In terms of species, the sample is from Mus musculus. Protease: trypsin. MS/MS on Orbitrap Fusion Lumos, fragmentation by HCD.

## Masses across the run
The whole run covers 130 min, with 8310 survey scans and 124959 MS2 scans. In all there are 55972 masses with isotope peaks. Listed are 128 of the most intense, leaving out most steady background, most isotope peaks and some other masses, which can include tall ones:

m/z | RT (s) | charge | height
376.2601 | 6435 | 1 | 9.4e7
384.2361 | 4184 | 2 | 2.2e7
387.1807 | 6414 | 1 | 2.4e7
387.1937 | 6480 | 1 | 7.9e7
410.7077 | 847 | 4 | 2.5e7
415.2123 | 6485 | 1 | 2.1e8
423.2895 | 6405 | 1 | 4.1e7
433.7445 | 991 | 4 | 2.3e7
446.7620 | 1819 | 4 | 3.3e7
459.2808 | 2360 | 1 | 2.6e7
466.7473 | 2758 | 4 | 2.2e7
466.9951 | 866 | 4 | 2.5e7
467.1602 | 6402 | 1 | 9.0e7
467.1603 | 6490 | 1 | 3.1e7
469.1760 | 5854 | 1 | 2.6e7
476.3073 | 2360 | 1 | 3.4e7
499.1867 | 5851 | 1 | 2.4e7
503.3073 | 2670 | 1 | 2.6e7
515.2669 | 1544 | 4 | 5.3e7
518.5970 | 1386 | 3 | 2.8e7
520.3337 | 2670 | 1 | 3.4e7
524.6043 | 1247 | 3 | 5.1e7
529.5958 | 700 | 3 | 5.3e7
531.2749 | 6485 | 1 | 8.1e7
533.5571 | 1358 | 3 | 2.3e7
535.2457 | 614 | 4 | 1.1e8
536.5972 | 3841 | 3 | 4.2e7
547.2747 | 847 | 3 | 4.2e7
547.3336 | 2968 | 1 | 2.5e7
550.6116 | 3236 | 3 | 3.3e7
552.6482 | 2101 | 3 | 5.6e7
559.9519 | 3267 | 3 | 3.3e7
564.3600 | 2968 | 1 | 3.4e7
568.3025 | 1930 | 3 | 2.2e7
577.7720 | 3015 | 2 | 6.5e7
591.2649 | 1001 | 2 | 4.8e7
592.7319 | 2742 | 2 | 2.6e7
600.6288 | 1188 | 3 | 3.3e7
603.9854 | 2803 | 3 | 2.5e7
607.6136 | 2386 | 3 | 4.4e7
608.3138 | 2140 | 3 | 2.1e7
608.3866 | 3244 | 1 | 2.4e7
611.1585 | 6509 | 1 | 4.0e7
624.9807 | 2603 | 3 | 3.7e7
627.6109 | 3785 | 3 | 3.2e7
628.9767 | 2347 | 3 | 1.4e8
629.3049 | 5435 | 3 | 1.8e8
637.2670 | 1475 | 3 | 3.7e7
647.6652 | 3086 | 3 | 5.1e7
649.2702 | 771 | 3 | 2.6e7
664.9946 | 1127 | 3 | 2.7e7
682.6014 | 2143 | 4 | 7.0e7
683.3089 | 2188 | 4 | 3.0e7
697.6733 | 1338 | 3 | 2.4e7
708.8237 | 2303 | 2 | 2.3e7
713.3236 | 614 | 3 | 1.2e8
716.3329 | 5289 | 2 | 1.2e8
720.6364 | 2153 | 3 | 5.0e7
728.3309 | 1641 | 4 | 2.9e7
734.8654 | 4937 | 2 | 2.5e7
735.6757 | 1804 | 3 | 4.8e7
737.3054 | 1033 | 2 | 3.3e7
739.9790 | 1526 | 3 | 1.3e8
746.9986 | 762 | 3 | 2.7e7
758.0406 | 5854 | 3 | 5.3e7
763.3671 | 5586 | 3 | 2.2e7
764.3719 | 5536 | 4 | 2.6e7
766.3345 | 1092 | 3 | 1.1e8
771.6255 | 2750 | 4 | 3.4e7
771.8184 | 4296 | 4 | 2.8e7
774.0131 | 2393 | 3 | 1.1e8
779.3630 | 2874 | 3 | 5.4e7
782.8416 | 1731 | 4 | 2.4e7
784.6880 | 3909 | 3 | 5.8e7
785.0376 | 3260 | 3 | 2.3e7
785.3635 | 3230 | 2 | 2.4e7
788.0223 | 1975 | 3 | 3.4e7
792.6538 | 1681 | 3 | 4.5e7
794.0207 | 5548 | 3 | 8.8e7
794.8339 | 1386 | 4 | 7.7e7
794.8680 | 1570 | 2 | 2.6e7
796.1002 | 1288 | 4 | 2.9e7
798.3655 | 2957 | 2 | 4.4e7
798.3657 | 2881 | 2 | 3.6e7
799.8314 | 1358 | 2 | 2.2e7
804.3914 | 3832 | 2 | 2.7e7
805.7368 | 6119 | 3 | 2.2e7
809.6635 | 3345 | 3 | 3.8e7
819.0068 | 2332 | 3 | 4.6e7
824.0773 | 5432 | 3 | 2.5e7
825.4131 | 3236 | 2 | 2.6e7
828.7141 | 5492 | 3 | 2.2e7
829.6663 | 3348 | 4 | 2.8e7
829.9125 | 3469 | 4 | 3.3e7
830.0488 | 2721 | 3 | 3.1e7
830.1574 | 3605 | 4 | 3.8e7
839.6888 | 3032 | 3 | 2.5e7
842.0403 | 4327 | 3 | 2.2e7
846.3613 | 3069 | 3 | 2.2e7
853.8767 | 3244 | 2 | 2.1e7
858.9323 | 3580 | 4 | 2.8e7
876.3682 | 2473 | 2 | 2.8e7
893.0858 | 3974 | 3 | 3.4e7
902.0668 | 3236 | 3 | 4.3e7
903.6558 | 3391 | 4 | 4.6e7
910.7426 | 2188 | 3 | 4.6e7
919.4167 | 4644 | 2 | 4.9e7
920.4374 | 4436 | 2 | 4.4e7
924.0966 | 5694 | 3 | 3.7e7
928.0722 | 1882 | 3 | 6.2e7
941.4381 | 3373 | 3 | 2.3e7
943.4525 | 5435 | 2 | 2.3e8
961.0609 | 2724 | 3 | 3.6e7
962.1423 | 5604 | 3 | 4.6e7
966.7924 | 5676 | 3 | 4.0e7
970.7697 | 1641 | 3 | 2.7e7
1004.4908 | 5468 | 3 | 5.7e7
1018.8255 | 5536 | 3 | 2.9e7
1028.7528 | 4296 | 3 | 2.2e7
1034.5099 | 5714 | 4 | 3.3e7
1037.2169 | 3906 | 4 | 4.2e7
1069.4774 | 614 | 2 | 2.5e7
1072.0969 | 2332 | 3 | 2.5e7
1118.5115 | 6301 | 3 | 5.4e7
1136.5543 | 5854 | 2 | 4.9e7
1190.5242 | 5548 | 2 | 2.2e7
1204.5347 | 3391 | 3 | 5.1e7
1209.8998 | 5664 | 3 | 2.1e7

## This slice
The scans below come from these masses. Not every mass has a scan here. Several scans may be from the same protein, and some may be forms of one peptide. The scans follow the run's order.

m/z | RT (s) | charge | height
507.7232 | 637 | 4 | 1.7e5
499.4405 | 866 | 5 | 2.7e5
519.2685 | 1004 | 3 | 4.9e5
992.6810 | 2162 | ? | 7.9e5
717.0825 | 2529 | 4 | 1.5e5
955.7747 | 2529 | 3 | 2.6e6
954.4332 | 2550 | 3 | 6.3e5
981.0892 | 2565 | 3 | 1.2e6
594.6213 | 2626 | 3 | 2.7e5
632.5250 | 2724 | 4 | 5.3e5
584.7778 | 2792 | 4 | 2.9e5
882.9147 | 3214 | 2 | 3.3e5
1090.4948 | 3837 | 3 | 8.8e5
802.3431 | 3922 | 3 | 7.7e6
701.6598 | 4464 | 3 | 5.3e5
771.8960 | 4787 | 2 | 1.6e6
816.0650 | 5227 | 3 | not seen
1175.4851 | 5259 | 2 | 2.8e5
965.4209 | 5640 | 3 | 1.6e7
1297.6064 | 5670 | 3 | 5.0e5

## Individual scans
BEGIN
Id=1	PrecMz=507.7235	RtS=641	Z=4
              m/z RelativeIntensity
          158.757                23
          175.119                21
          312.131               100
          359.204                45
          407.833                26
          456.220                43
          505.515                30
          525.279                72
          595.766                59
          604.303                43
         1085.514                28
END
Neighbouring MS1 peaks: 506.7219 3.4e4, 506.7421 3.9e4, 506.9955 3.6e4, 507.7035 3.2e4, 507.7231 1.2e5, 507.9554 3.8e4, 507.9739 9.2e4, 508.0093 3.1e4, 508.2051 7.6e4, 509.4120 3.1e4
Ranking:
1. QSLGHGQHGSGSGQSPS(+79.97)PSR (prob. 90%)
From: Hornerin (HRNR, Q86YZ3, Homo sapiens), a common contaminant
Interpreted peaks: 175.119 y1, 312.131 y5++, 359.204 y3, 525.279 y5-H3PO4, 595.766 b13++, 1085.514 y12-H3PO4

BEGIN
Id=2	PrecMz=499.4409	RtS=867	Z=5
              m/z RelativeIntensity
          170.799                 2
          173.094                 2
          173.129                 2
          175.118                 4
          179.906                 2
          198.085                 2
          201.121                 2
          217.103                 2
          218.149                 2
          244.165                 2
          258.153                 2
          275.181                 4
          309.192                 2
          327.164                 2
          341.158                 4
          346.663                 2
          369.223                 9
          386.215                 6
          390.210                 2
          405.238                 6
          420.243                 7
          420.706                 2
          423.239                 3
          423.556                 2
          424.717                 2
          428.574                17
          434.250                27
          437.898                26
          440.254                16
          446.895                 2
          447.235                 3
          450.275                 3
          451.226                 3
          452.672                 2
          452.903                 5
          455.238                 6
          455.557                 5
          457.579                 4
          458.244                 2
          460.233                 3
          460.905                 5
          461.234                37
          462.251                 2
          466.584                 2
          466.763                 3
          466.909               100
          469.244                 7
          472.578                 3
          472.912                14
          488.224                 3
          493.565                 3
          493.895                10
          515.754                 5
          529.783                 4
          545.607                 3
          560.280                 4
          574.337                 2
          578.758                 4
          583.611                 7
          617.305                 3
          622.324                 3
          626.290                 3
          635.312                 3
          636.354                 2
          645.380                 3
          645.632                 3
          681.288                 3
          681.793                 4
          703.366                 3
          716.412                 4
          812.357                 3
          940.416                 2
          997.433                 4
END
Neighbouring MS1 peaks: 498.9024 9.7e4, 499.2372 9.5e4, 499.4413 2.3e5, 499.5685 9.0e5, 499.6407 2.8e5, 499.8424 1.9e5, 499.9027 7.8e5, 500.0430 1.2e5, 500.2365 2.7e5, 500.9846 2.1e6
Ranking:
1. RTQSSGQDGRPQEEPHAEDLQK (prob. 90%)
From: Phosphatidylinositol 4-phosphate 5-kinase type-1 gamma (Pip5k1c, O70161)
Interpreted peaks: 258.153 b2, 386.215 b3, 420.706 y7++, 455.238 b4-H2O, 460.233 y8-H2O++, 469.244 y8++, 560.280 b5, 583.611 y15+++, 617.305 b6, 626.290 y16+++, 703.366 y6

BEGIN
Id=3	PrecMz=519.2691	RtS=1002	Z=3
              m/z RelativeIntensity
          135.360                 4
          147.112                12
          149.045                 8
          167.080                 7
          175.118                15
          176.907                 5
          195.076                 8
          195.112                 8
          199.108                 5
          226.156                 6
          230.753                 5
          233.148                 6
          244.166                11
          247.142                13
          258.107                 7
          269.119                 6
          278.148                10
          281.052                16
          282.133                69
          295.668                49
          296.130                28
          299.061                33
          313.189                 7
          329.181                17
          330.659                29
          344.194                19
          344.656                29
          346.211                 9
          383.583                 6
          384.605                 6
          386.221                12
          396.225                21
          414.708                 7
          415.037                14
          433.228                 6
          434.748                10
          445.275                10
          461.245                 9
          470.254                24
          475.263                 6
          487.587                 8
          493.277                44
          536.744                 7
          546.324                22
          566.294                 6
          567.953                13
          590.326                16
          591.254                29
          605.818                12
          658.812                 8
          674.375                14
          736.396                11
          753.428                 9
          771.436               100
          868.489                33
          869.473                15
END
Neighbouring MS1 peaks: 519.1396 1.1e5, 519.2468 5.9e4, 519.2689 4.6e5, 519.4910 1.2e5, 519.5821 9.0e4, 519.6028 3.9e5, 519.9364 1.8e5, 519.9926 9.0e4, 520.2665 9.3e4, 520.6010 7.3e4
Ranking:
1. S(+79.97)KTPPPPPQTVQAK (prob. 50%)
2. SKT(+79.97)PPPPPQTVQAK (prob. 45%)
Positional isomers that this scan does not fully resolve.
From: Adenomatous polyposis coli protein (Apc, Q61315)
Interpreted peaks (top candidate): 147.112 y1, 195.112 int(PP), 199.108 int(TP), 247.142 b5-H3PO4++, 295.668 b6-H3PO4++, 296.130 b5++, 329.181 y3-NH3, 344.194 b7-H3PO4++, 344.656 b6++, 346.211 y3, 386.221 y7++, 396.225 b4-H3PO4, 434.748 y8++, 445.275 y4, 493.277 b5-H3PO4, 546.324 y5, 590.326 b6-H3PO4, 591.254 b5, 674.375 y6, 753.428 y7-H2O, 771.436 y7, 868.489 y8

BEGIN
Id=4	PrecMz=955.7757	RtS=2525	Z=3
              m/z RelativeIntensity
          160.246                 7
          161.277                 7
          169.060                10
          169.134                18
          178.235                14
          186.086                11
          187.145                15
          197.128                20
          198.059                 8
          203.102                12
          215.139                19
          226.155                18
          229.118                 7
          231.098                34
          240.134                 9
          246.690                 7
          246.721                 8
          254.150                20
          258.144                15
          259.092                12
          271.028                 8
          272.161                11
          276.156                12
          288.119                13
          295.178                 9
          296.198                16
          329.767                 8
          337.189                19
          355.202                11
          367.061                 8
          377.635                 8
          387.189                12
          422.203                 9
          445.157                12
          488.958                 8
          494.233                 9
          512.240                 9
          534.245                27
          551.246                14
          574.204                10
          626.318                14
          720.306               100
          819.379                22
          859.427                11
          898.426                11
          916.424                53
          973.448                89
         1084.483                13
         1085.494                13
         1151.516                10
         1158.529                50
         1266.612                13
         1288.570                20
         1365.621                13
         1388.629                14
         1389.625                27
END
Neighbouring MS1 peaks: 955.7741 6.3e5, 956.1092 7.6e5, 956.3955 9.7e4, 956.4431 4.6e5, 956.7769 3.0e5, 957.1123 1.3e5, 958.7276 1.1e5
Ranking:
1. LTVENS(+79.97)PKQETGITEGQGPVGEEEEK (prob. 90%)
2. LTVENSPKQET(+79.97)GITEGQGPVGEEEEK (prob. 5%)
Positional isomers that this scan does not fully resolve.
From: Density-regulated protein (Denr, Q9CQJ6)
Interpreted peaks (top candidate): 186.086 int(GQ), 187.145 a2, 197.128 b2-H2O, 203.102 y3++, 215.139 b2, 226.155 int(PK), 229.118 int(VE), 231.098 int(ET), 254.150 int(GPV), 258.144 y2-H2O, 259.092 int(EE), 272.161 int(TGI), 276.156 y2, 288.119 int(ETG), 296.198 b3-H2O, 387.189 y3-H2O, 445.157 int(GEEE), 512.240 int(PVGEE), 534.245 y4, 551.246 y10++, 626.318 b6-H3PO4, 720.306 y6, 819.379 y7, 898.426 y8-H2O, 916.424 y8, 973.448 y9, 1084.483 y10-NH3, 1085.494 y10-NH3 M+1, 1158.529 y11, 1266.612 b12-H3PO4, 1388.629 y13

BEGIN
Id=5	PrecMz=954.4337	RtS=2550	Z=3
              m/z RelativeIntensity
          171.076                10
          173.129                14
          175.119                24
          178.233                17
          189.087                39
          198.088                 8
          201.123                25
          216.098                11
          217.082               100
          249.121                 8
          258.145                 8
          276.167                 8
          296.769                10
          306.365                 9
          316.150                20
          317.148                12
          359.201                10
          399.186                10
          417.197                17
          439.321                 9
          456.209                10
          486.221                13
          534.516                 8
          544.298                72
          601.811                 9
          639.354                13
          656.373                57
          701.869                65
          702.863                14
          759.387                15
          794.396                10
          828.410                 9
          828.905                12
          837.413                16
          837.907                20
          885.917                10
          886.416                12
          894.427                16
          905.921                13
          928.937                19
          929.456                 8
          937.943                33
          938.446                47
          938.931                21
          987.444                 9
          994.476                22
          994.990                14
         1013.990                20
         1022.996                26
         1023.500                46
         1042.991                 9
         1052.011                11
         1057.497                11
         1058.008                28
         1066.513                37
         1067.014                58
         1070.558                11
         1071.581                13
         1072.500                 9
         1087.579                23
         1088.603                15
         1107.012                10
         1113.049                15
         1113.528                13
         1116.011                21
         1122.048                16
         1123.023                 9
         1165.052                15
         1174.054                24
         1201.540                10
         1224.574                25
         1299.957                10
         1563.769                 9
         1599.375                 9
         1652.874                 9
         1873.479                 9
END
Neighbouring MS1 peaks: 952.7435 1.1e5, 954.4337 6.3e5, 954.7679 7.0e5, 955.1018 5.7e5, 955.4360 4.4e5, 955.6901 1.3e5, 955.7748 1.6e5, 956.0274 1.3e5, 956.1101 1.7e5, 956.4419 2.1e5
Ranking:
1. SEVTSQSGLSNS(+79.97)SDSLDSSTRPPSVTR (prob. 60%)
2. SEVTSQSGLSNSS(+79.97)DSLDSSTRPPSVTR (prob. 40%)
Positional isomers that this scan does not fully resolve.
From: Disks large-associated protein 4 (Dlgap4, B1AZP2)
Interpreted peaks (top candidate): 173.129 int(VT-CO), 175.119 y1, 189.087 a2, 198.088 int(SQ-H2O), 201.123 int(VT), 216.098 int(SQ), 217.082 b2, 258.145 int(SGL), 276.167 y2, 316.150 b3, 317.148 int(TSQ), 399.186 b4-H2O, 417.197 b4, 486.221 b5-H2O, 544.298 y10++, 601.811 y11++, 639.354 y6-NH3, 656.373 y6, 701.869 y13++, 759.387 y14++, 837.413 y16-H3PO4++, 837.907 y16-H3PO4++ M+1, 894.427 y17-H3PO4++, 937.943 y18-H3PO4++, 938.446 y18-H3PO4++ M+1, 994.476 y19-H3PO4++, 1022.996 y20-H3PO4++, 1023.500 y20-H3PO4++ M+1, 1066.513 y21-H3PO4++, 1067.014 y21-H3PO4++ M+1, 1070.558 y10-NH3, 1072.500 b11-H2O, 1087.579 y10, 1174.054 y23-H3PO4++, 1224.574 y24-H3PO4++

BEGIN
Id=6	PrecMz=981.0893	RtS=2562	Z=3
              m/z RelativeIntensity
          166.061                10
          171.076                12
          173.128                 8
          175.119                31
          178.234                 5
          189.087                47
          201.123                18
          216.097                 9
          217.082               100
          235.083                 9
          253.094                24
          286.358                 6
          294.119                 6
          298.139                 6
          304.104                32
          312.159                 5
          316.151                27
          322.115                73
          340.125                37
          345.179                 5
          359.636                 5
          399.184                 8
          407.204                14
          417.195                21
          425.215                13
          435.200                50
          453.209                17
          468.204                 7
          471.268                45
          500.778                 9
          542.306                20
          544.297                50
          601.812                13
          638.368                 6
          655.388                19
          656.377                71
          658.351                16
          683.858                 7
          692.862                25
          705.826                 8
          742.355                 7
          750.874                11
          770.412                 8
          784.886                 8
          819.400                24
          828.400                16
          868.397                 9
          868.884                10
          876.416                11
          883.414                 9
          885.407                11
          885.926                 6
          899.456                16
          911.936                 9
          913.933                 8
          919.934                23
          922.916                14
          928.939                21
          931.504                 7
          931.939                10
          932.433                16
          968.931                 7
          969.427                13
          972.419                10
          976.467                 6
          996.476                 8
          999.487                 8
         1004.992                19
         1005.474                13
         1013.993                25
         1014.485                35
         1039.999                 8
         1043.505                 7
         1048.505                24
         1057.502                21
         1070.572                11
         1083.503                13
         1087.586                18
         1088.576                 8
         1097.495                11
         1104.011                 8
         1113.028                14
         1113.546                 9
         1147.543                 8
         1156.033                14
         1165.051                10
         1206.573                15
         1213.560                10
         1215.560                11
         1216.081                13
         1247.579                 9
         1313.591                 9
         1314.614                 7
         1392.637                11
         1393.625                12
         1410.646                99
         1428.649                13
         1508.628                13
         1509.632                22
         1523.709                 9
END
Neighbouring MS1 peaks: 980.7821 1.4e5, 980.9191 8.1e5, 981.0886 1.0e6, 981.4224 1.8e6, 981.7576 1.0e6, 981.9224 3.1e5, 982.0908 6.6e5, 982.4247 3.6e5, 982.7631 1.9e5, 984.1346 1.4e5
Ranking:
1. SEVTSQS(+79.97)GLSNSSDS(+79.97)LDSSTRPPSVTR (prob. 25%)
2. SEVTSQSGLSNSS(+79.97)DS(+79.97)LDSSTRPPSVTR (prob. 20%)
3. SEVTSQSGLSNS(+79.97)SDS(+79.97)LDSSTRPPSVTR (prob. 15%)
4. SEVTSQSGLS(+79.97)NSSDS(+79.97)LDSSTRPPSVTR (prob. 15%)
Positional isomers that this scan does not fully resolve.
From: Disks large-associated protein 4 (Dlgap4, B1AZP2), if the peptide is right
Interpreted peaks (top candidate): 175.119 y1, 189.087 a2, 217.082 b2, 298.139 b3-H2O, 316.151 b3, 399.184 b4-H2O, 417.195 b4, 500.778 y9++, 544.297 y10++, 601.812 y11++, 638.368 y6-H2O, 656.377 y6, 658.351 y12++, 692.862 y13-H3PO4++, 1087.586 y10

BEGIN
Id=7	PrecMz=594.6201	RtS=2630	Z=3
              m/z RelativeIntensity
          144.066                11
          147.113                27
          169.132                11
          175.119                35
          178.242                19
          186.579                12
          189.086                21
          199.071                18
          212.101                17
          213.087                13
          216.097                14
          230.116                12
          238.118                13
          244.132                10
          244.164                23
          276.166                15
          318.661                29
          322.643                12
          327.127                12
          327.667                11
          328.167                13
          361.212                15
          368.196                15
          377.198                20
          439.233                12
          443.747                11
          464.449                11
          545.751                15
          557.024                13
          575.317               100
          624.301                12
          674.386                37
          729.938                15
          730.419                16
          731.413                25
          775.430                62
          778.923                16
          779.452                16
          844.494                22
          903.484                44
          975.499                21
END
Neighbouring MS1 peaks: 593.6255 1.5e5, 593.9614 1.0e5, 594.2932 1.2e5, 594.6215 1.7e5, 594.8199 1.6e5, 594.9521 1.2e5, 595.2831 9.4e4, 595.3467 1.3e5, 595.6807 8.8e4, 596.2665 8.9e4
Ranking:
1. QSVGSGS(+79.97)PVQTVGLETR (prob. 70%)
2. QSVGS(+79.97)GSPVQTVGLETR (prob. 15%)
Positional isomers that this scan does not fully resolve.
From: Adenomatous polyposis coli protein (Apc, Q61315)
Interpreted peaks (top candidate): 175.119 y1, 199.071 b2-NH3, 216.097 b2, 276.166 y2, 575.317 y5, 674.386 y6, 775.430 y7, 903.484 y8

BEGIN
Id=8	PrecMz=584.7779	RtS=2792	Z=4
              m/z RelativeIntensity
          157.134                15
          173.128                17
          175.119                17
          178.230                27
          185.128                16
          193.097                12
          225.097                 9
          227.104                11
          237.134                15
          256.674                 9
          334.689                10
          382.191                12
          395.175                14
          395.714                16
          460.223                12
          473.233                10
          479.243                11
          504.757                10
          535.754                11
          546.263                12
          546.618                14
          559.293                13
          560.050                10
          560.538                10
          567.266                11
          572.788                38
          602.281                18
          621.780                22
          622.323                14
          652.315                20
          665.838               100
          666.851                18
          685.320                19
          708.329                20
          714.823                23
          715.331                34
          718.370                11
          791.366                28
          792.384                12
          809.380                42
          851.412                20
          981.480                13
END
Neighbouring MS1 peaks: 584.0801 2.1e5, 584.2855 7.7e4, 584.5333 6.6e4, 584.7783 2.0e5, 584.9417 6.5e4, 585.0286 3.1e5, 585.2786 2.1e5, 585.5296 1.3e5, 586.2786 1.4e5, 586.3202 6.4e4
Ranking:
1. ALVHDGDTVSVHRPS(+79.97)FYAER (prob. 90%)
From: Phosphatidylinositol 4-phosphate 5-kinase type-1 gamma (Pip5k1c, O70161)
Interpreted peaks: 157.134 a2, 175.119 y1, 185.128 b2, 237.134 int(VH), 572.788 y9-H3PO4++, 621.780 y9++, 622.323 y10-H3PO4++, 665.838 y11-H3PO4++, 685.320 y5, 708.329 b7, 714.823 y11++, 715.331 y11++ M+1, 791.366 b8-H2O, 809.380 b8, 851.412 y7-H3PO4

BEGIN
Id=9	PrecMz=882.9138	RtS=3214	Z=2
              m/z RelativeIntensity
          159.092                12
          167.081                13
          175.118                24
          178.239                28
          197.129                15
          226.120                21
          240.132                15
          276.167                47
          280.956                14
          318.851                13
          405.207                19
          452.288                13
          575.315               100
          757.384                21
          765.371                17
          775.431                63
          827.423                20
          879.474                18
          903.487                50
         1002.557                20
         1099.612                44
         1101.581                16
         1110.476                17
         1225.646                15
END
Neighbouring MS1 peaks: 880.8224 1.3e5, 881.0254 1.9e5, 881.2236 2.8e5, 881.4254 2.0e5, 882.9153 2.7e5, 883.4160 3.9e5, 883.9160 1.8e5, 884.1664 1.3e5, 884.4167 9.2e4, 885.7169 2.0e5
Ranking:
1. (-17.03)-QSVGSGS(+79.97)PVQTVGLETR (prob. 90%)
2. (-17.03)-QSVGS(+79.97)GSPVQTVGLETR (prob. 5%)
Positional isomers that this scan does not fully resolve.
From: Adenomatous polyposis coli protein (Apc, Q61315)
Interpreted peaks (top candidate): 175.118 y1, 197.129 int(PV), 276.167 y2, 405.207 y3, 575.315 y5, 775.431 y7, 903.487 y8, 1002.557 y9, 1099.612 y10, 1225.646 y12-H3PO4

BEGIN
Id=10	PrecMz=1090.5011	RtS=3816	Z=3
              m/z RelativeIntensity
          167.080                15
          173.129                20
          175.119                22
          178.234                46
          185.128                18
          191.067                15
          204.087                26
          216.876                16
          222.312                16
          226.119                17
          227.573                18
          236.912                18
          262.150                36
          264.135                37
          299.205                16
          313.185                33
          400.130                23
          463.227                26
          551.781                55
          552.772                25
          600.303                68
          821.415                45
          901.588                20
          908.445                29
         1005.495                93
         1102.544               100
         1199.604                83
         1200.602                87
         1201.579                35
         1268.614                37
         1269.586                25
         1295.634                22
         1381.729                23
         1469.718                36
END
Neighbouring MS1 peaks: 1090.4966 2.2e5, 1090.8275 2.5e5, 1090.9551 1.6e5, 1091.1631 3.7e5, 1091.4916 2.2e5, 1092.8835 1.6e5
Ranking:
1. AIQAGC(+57.02)SQEEDSVSLQSLS(+79.97)PPPSTGSLSNSR (prob. 80%)
From: Disks large-associated protein 4 (Dlgap4, B1AZP2), if the peptide is right
Interpreted peaks: 175.119 y1, 185.128 b2, 262.150 y2, 313.185 b3, 463.227 y4, 551.781 y11++, 600.303 y12++, 821.415 y8, 908.445 y9, 1005.495 y10, 1102.544 y11, 1199.604 y12, 1200.602 y12 M+1, 1268.614 y13-H3PO4

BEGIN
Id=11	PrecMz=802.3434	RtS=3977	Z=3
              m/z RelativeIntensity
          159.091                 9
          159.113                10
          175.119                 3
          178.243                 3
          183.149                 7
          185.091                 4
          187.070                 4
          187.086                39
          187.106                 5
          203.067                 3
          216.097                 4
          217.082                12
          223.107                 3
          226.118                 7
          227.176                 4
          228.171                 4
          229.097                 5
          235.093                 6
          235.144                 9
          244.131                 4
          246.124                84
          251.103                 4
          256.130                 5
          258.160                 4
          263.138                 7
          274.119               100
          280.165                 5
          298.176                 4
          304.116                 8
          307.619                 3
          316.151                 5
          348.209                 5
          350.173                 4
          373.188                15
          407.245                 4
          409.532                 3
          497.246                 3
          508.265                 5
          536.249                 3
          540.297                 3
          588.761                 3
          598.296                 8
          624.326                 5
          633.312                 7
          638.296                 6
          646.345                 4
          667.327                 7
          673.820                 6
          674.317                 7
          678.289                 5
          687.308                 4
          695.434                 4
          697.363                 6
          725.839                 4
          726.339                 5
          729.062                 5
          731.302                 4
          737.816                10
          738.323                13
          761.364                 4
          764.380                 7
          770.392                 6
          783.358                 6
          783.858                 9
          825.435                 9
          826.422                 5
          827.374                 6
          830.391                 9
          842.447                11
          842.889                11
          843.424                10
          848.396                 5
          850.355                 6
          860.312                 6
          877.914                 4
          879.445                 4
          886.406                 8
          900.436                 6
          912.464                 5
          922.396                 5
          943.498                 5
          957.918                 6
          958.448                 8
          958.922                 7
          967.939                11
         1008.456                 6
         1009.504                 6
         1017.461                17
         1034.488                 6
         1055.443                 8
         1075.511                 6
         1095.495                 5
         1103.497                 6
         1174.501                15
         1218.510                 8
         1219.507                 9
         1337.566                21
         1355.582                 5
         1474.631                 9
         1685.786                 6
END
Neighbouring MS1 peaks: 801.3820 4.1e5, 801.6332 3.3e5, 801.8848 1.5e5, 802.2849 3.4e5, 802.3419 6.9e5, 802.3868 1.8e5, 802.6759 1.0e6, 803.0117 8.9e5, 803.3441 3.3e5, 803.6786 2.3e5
Ranking:
1. SWVYSPLHYS(+79.97)ARPASDGESDT (prob. 60%)
2. SWVYSPLHYSARPAS(+79.97)DGESDT (prob. 40%)
Positional isomers that this scan does not fully resolve.
From: Phosphatidylinositol 4-phosphate 5-kinase type-1 gamma (Pip5k1c, O70161)
Interpreted peaks (top candidate): 159.091 immonium W, 185.091 int(SP), 187.070 int(GE), 203.067 int(SD), 217.082 y2-H2O, 223.107 int(YS-CO), 235.093 y2, 235.144 int(VY-CO), 246.124 a2, 251.103 int(YS), 256.130 int(PAS), 263.138 int(VY), 274.119 b2, 280.165 int(SPL-H2O), 298.176 int(SPL), 304.116 y3-H2O, 350.173 int(VYS), 373.188 b3, 536.249 b4, 737.816 y14-H3PO4++, 738.323 y14-H3PO4++ M+1, 842.889 y16-H3PO4++, 848.396 b14++, 886.406 y17-H3PO4++, 900.436 b16-H3PO4++, 967.939 y18-H3PO4++, 1017.461 y19-H3PO4++, 1174.501 y12-H3PO4, 1337.566 y13-H3PO4, 1474.631 y14-H3PO4

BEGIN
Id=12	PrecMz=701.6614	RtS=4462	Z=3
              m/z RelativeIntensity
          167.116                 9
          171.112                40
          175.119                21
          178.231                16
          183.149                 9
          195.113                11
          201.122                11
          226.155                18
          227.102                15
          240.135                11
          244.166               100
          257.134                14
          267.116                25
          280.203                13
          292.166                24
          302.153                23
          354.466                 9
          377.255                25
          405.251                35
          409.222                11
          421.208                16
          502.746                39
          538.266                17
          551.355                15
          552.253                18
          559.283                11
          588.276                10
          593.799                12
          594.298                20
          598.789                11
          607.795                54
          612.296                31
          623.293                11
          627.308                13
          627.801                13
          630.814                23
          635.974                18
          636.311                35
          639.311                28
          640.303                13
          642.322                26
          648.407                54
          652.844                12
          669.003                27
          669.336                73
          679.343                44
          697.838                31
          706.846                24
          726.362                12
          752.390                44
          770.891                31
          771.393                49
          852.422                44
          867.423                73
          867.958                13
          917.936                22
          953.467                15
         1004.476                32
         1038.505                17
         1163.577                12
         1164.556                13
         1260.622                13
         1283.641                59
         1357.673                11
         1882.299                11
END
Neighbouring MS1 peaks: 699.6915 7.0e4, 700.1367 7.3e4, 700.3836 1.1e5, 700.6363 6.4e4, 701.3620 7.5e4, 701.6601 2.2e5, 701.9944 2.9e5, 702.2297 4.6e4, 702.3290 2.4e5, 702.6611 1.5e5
Ranking:
1. VAMYKEPS(+79.97)LHDLTEFSR (prob. 99%)
From: Fibroblast growth factor 13 (Fgf13, P70377)
Interpreted peaks: 171.112 b2, 175.119 y1, 302.153 b3, 409.222 y3, 421.208 int(YKE), 502.746 y8++, 538.266 y4, 559.283 y9++, 593.799 y10-H3PO4++, 627.308 b11-H3PO4++, 639.311 y5, 642.322 y11-H3PO4++, 669.003 precursor-H3PO4+++, 706.846 y12-H3PO4++, 752.390 y6, 770.891 y13-H3PO4++, 771.393 y13-H3PO4++ M+1, 852.422 y14-H3PO4++, 867.423 y7, 917.936 y15-H3PO4++, 953.467 y16-H3PO4++, 1004.476 y8, 1283.641 y11-H3PO4

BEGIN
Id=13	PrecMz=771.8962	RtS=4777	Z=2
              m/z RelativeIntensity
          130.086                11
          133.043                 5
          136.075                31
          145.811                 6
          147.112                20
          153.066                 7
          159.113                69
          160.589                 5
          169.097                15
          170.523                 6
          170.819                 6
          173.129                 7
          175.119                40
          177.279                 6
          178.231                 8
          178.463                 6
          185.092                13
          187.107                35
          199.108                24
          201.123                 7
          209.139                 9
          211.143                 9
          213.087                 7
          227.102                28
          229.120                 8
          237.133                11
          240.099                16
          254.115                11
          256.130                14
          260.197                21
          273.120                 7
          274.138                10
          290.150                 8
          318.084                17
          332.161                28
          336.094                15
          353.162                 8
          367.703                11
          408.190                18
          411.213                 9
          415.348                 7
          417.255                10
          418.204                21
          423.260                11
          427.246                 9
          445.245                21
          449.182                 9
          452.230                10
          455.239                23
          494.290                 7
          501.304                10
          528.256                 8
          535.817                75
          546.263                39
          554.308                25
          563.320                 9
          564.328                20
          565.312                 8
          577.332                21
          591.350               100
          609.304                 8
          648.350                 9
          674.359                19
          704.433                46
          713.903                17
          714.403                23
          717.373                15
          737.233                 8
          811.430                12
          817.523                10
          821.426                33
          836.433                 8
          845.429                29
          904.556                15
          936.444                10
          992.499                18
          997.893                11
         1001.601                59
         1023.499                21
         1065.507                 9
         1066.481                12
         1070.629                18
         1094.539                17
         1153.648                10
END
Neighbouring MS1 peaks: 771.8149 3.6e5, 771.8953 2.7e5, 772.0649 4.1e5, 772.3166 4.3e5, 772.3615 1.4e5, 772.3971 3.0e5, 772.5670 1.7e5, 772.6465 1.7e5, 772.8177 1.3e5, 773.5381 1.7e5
Ranking:
1. SVSTS(+79.97)PSILPAYLK (prob. 98%)
From: G protein-regulated inducer of neurite outgrowth 3 (Gprin3, Q8BWS5)
Interpreted peaks: 130.086 y1-NH3, 136.075 immonium Y, 147.112 y1, 159.113 a2, 169.097 b2-H2O, 187.107 b2, 256.130 b3-H2O, 260.197 y2, 274.138 b3, 332.161 int(PAY), 423.260 y3, 445.245 int(LPAY), 501.304 y9++, 535.817 y10-H3PO4++, 591.350 y5, 704.433 y6, 817.523 y7, 904.556 y8, 1001.601 y9, 1070.629 y10-H3PO4

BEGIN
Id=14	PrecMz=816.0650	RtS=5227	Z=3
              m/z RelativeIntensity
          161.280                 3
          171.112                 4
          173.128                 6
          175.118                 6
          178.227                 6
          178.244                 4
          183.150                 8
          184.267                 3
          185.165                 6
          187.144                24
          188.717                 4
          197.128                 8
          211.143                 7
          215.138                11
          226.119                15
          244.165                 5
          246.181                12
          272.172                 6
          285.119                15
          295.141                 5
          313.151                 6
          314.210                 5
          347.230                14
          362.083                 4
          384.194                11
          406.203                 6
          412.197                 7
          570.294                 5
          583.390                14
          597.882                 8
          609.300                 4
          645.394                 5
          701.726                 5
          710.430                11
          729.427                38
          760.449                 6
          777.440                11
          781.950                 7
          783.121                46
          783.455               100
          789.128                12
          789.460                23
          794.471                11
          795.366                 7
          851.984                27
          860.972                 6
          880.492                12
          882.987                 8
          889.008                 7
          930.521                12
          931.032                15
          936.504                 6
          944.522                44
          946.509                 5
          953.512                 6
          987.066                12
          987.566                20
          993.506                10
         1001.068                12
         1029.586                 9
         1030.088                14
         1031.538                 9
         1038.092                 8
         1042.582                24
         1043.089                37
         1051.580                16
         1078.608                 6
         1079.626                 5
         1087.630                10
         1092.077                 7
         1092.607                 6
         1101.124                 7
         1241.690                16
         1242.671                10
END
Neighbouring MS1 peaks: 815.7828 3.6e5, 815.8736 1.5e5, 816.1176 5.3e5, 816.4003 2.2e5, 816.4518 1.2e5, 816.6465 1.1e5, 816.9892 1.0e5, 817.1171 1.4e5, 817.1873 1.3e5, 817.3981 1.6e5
Ranking:
1. S(+79.97)QSVPGAWPGASPLSSQPLLGSSR (prob. 45%)
2. SQSVPGAWPGAS(+79.97)PLSSQPLLGSSR (prob. 30%)
3. SQS(+79.97)VPGAWPGASPLSSQPLLGSSR (prob. 15%)
Positional isomers that this scan does not fully resolve.
From: Tensin-1 (Tns1, E9Q0S6)
Interpreted peaks (top candidate): 175.118 y1, 285.119 b3-H3PO4, 384.194 b4-H3PO4, 406.203 y4, 609.300 b7-H3PO4, 729.427 y7, 795.366 b8-H3PO4, 944.522 y9, 1031.538 y10, 1241.690 y12

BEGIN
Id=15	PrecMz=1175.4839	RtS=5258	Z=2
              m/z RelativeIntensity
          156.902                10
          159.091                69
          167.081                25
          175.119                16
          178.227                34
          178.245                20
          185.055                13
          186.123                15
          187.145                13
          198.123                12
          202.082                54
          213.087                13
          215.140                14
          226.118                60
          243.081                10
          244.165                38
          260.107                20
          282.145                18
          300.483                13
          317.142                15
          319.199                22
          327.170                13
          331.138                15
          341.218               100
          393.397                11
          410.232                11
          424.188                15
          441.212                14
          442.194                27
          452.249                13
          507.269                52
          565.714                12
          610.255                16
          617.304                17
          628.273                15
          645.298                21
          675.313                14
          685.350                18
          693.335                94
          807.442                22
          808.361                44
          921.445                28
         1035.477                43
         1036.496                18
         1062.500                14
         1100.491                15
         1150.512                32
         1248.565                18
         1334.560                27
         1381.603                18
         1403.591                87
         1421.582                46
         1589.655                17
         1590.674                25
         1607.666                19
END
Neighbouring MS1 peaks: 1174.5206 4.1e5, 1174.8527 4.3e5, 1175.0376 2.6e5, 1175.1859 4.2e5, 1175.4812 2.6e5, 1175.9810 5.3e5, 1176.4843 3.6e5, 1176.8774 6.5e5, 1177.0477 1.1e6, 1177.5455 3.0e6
Ranking:
1. SNISGWWSS(+79.97)DDNLDGEGGAFR (prob. 85%)
2. SNISGWWS(+79.97)SDDNLDGEGGAFR (prob. 5%)
Positional isomers that this scan does not fully resolve.
From: Disks large-associated protein 4 (Dlgap4, B1AZP2)
Interpreted peaks (top candidate): 159.091 immonium W, 175.119 y1, 185.055 b2-NH3, 202.082 b2, 441.212 b5-H2O, 442.194 b5-NH3, 507.269 y5, 617.304 a6, 628.273 b6-NH3, 645.298 b6, 675.313 y7-H2O, 693.335 y7, 808.361 y8, 921.445 y9, 1035.477 y10, 1150.512 y11, 1334.560 y13-H3PO4, 1421.582 y14-H3PO4, 1607.666 y15-H3PO4

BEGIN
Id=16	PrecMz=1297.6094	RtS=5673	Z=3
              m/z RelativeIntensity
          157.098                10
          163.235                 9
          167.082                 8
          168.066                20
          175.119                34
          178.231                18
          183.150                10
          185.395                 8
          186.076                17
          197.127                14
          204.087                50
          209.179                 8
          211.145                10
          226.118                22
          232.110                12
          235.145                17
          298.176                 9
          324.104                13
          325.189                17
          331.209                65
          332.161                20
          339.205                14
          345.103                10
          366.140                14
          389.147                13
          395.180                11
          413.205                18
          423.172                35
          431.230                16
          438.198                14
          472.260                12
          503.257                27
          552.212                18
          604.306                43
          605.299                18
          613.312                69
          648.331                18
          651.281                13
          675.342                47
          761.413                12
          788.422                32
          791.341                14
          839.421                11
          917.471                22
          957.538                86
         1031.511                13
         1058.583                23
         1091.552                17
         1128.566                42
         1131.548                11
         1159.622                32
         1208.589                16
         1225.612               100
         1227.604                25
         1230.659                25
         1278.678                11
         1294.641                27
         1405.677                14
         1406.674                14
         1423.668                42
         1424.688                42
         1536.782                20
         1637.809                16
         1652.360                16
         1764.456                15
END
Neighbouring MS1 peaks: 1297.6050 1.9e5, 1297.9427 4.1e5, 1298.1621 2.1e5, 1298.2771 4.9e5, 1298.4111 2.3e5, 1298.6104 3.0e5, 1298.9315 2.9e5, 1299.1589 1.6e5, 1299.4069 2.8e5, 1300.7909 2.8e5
Ranking:
1. VYC(+57.02)VEGTPINFSTATSLSDLTIES(+79.97)PPNELATGDGVR (prob. 90%)
From: Adenomatous polyposis coli protein (Apc, Q61315)
Interpreted peaks: 157.098 int(GV), 175.119 y1, 183.150 int(PI-CO), 211.145 int(PI), 235.145 a2, 324.104 int(YC(+57.02)), 325.189 int(PIN), 331.209 y3, 389.147 int(C(+57.02)VE), 423.172 b3, 438.198 int(PPNE), 503.257 y5, 552.212 int(YC(+57.02)VE), 604.306 y6, 613.312 y12++, 651.281 b5, 675.342 y7, 788.422 y8, 791.341 b7-H2O, 917.471 y9, 1031.511 y10, 1128.566 y11, 1208.589 y12-NH3, 1225.612 y12, 1294.641 y13-H3PO4, 1637.809 y16-H3PO4

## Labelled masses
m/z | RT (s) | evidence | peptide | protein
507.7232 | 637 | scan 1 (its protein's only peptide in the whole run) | QSLGHGQHGSGSGQSPS(+79.97)PSR | HRNR of Homo sapiens, a contaminant (rests on one peptide)
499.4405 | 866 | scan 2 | RTQSSGQDGRPQEEPHAEDLQK | Pip5k1c
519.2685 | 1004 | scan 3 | S(+79.97)KTPPPPPQTVQAK (site uncertain) | Apc
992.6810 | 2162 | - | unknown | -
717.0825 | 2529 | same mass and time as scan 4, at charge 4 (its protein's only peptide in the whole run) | LTVENS(+79.97)PKQETGITEGQGPVGEEEEK (site uncertain) | Denr (rests on one peptide)
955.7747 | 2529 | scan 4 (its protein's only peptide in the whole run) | LTVENS(+79.97)PKQETGITEGQGPVGEEEEK (site uncertain) | Denr (rests on one peptide)
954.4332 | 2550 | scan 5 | SEVTSQSGLSNS(+79.97)SDSLDSSTRPPSVTR (site uncertain) | Dlgap4
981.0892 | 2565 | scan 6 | SEVTSQS(+79.97)GLSNSSDS(+79.97)LDSSTRPPSVTR (only a guess) | Dlgap4, if the peptide is right
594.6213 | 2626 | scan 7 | QSVGSGS(+79.97)PVQTVGLETR (site uncertain) | Apc
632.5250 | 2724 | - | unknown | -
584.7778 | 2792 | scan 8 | ALVHDGDTVSVHRPS(+79.97)FYAER | Pip5k1c
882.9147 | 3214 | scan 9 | (-17.03)-QSVGSGS(+79.97)PVQTVGLETR (site uncertain) | Apc
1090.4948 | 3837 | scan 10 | AIQAGC(+57.02)SQEEDSVSLQSLS(+79.97)PPPSTGSLSNSR (uncertain) | Dlgap4, if the peptide is right
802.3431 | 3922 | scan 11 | SWVYSPLHYS(+79.97)ARPASDGESDT (site uncertain) | Pip5k1c
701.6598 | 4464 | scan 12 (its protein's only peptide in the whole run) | VAMYKEPS(+79.97)LHDLTEFSR | Fgf13 (rests on one peptide)
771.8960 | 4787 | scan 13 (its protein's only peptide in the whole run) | SVSTS(+79.97)PSILPAYLK | Gprin3 (rests on one peptide)
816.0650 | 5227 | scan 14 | S(+79.97)QSVPGAWPGASPLSSQPLLGSSR (site uncertain) | Tns1
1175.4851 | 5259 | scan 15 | SNISGWWSS(+79.97)DDNLDGEGGAFR (site uncertain) | Dlgap4
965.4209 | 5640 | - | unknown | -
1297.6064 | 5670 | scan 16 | VYC(+57.02)VEGTPINFSTATSLSDLTIES(+79.97)PPNELATGDGVR | Apc

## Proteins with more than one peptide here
- Scans 2, 8 and 11: 3 peptides of Phosphatidylinositol 4-phosphate 5-kinase type-1 gamma (Pip5k1c, O70161). These scans cover residues 415-434, 551-572 and 641-661 of its 661 residues.
- Scans 3, 7, 9 and 16: 3 peptides of Adenomatous polyposis coli protein (Apc, Q61315). These scans cover residues 1435-1448, 1639-1674 and 2707-2723 of its 2845 residues.
- Scans 5 and 15: 2 peptides of Disks large-associated protein 4 (Dlgap4, B1AZP2). These scans cover residues 199-219 and 597-623 of its 992 residues. Scans 6 and 10 may belong here too.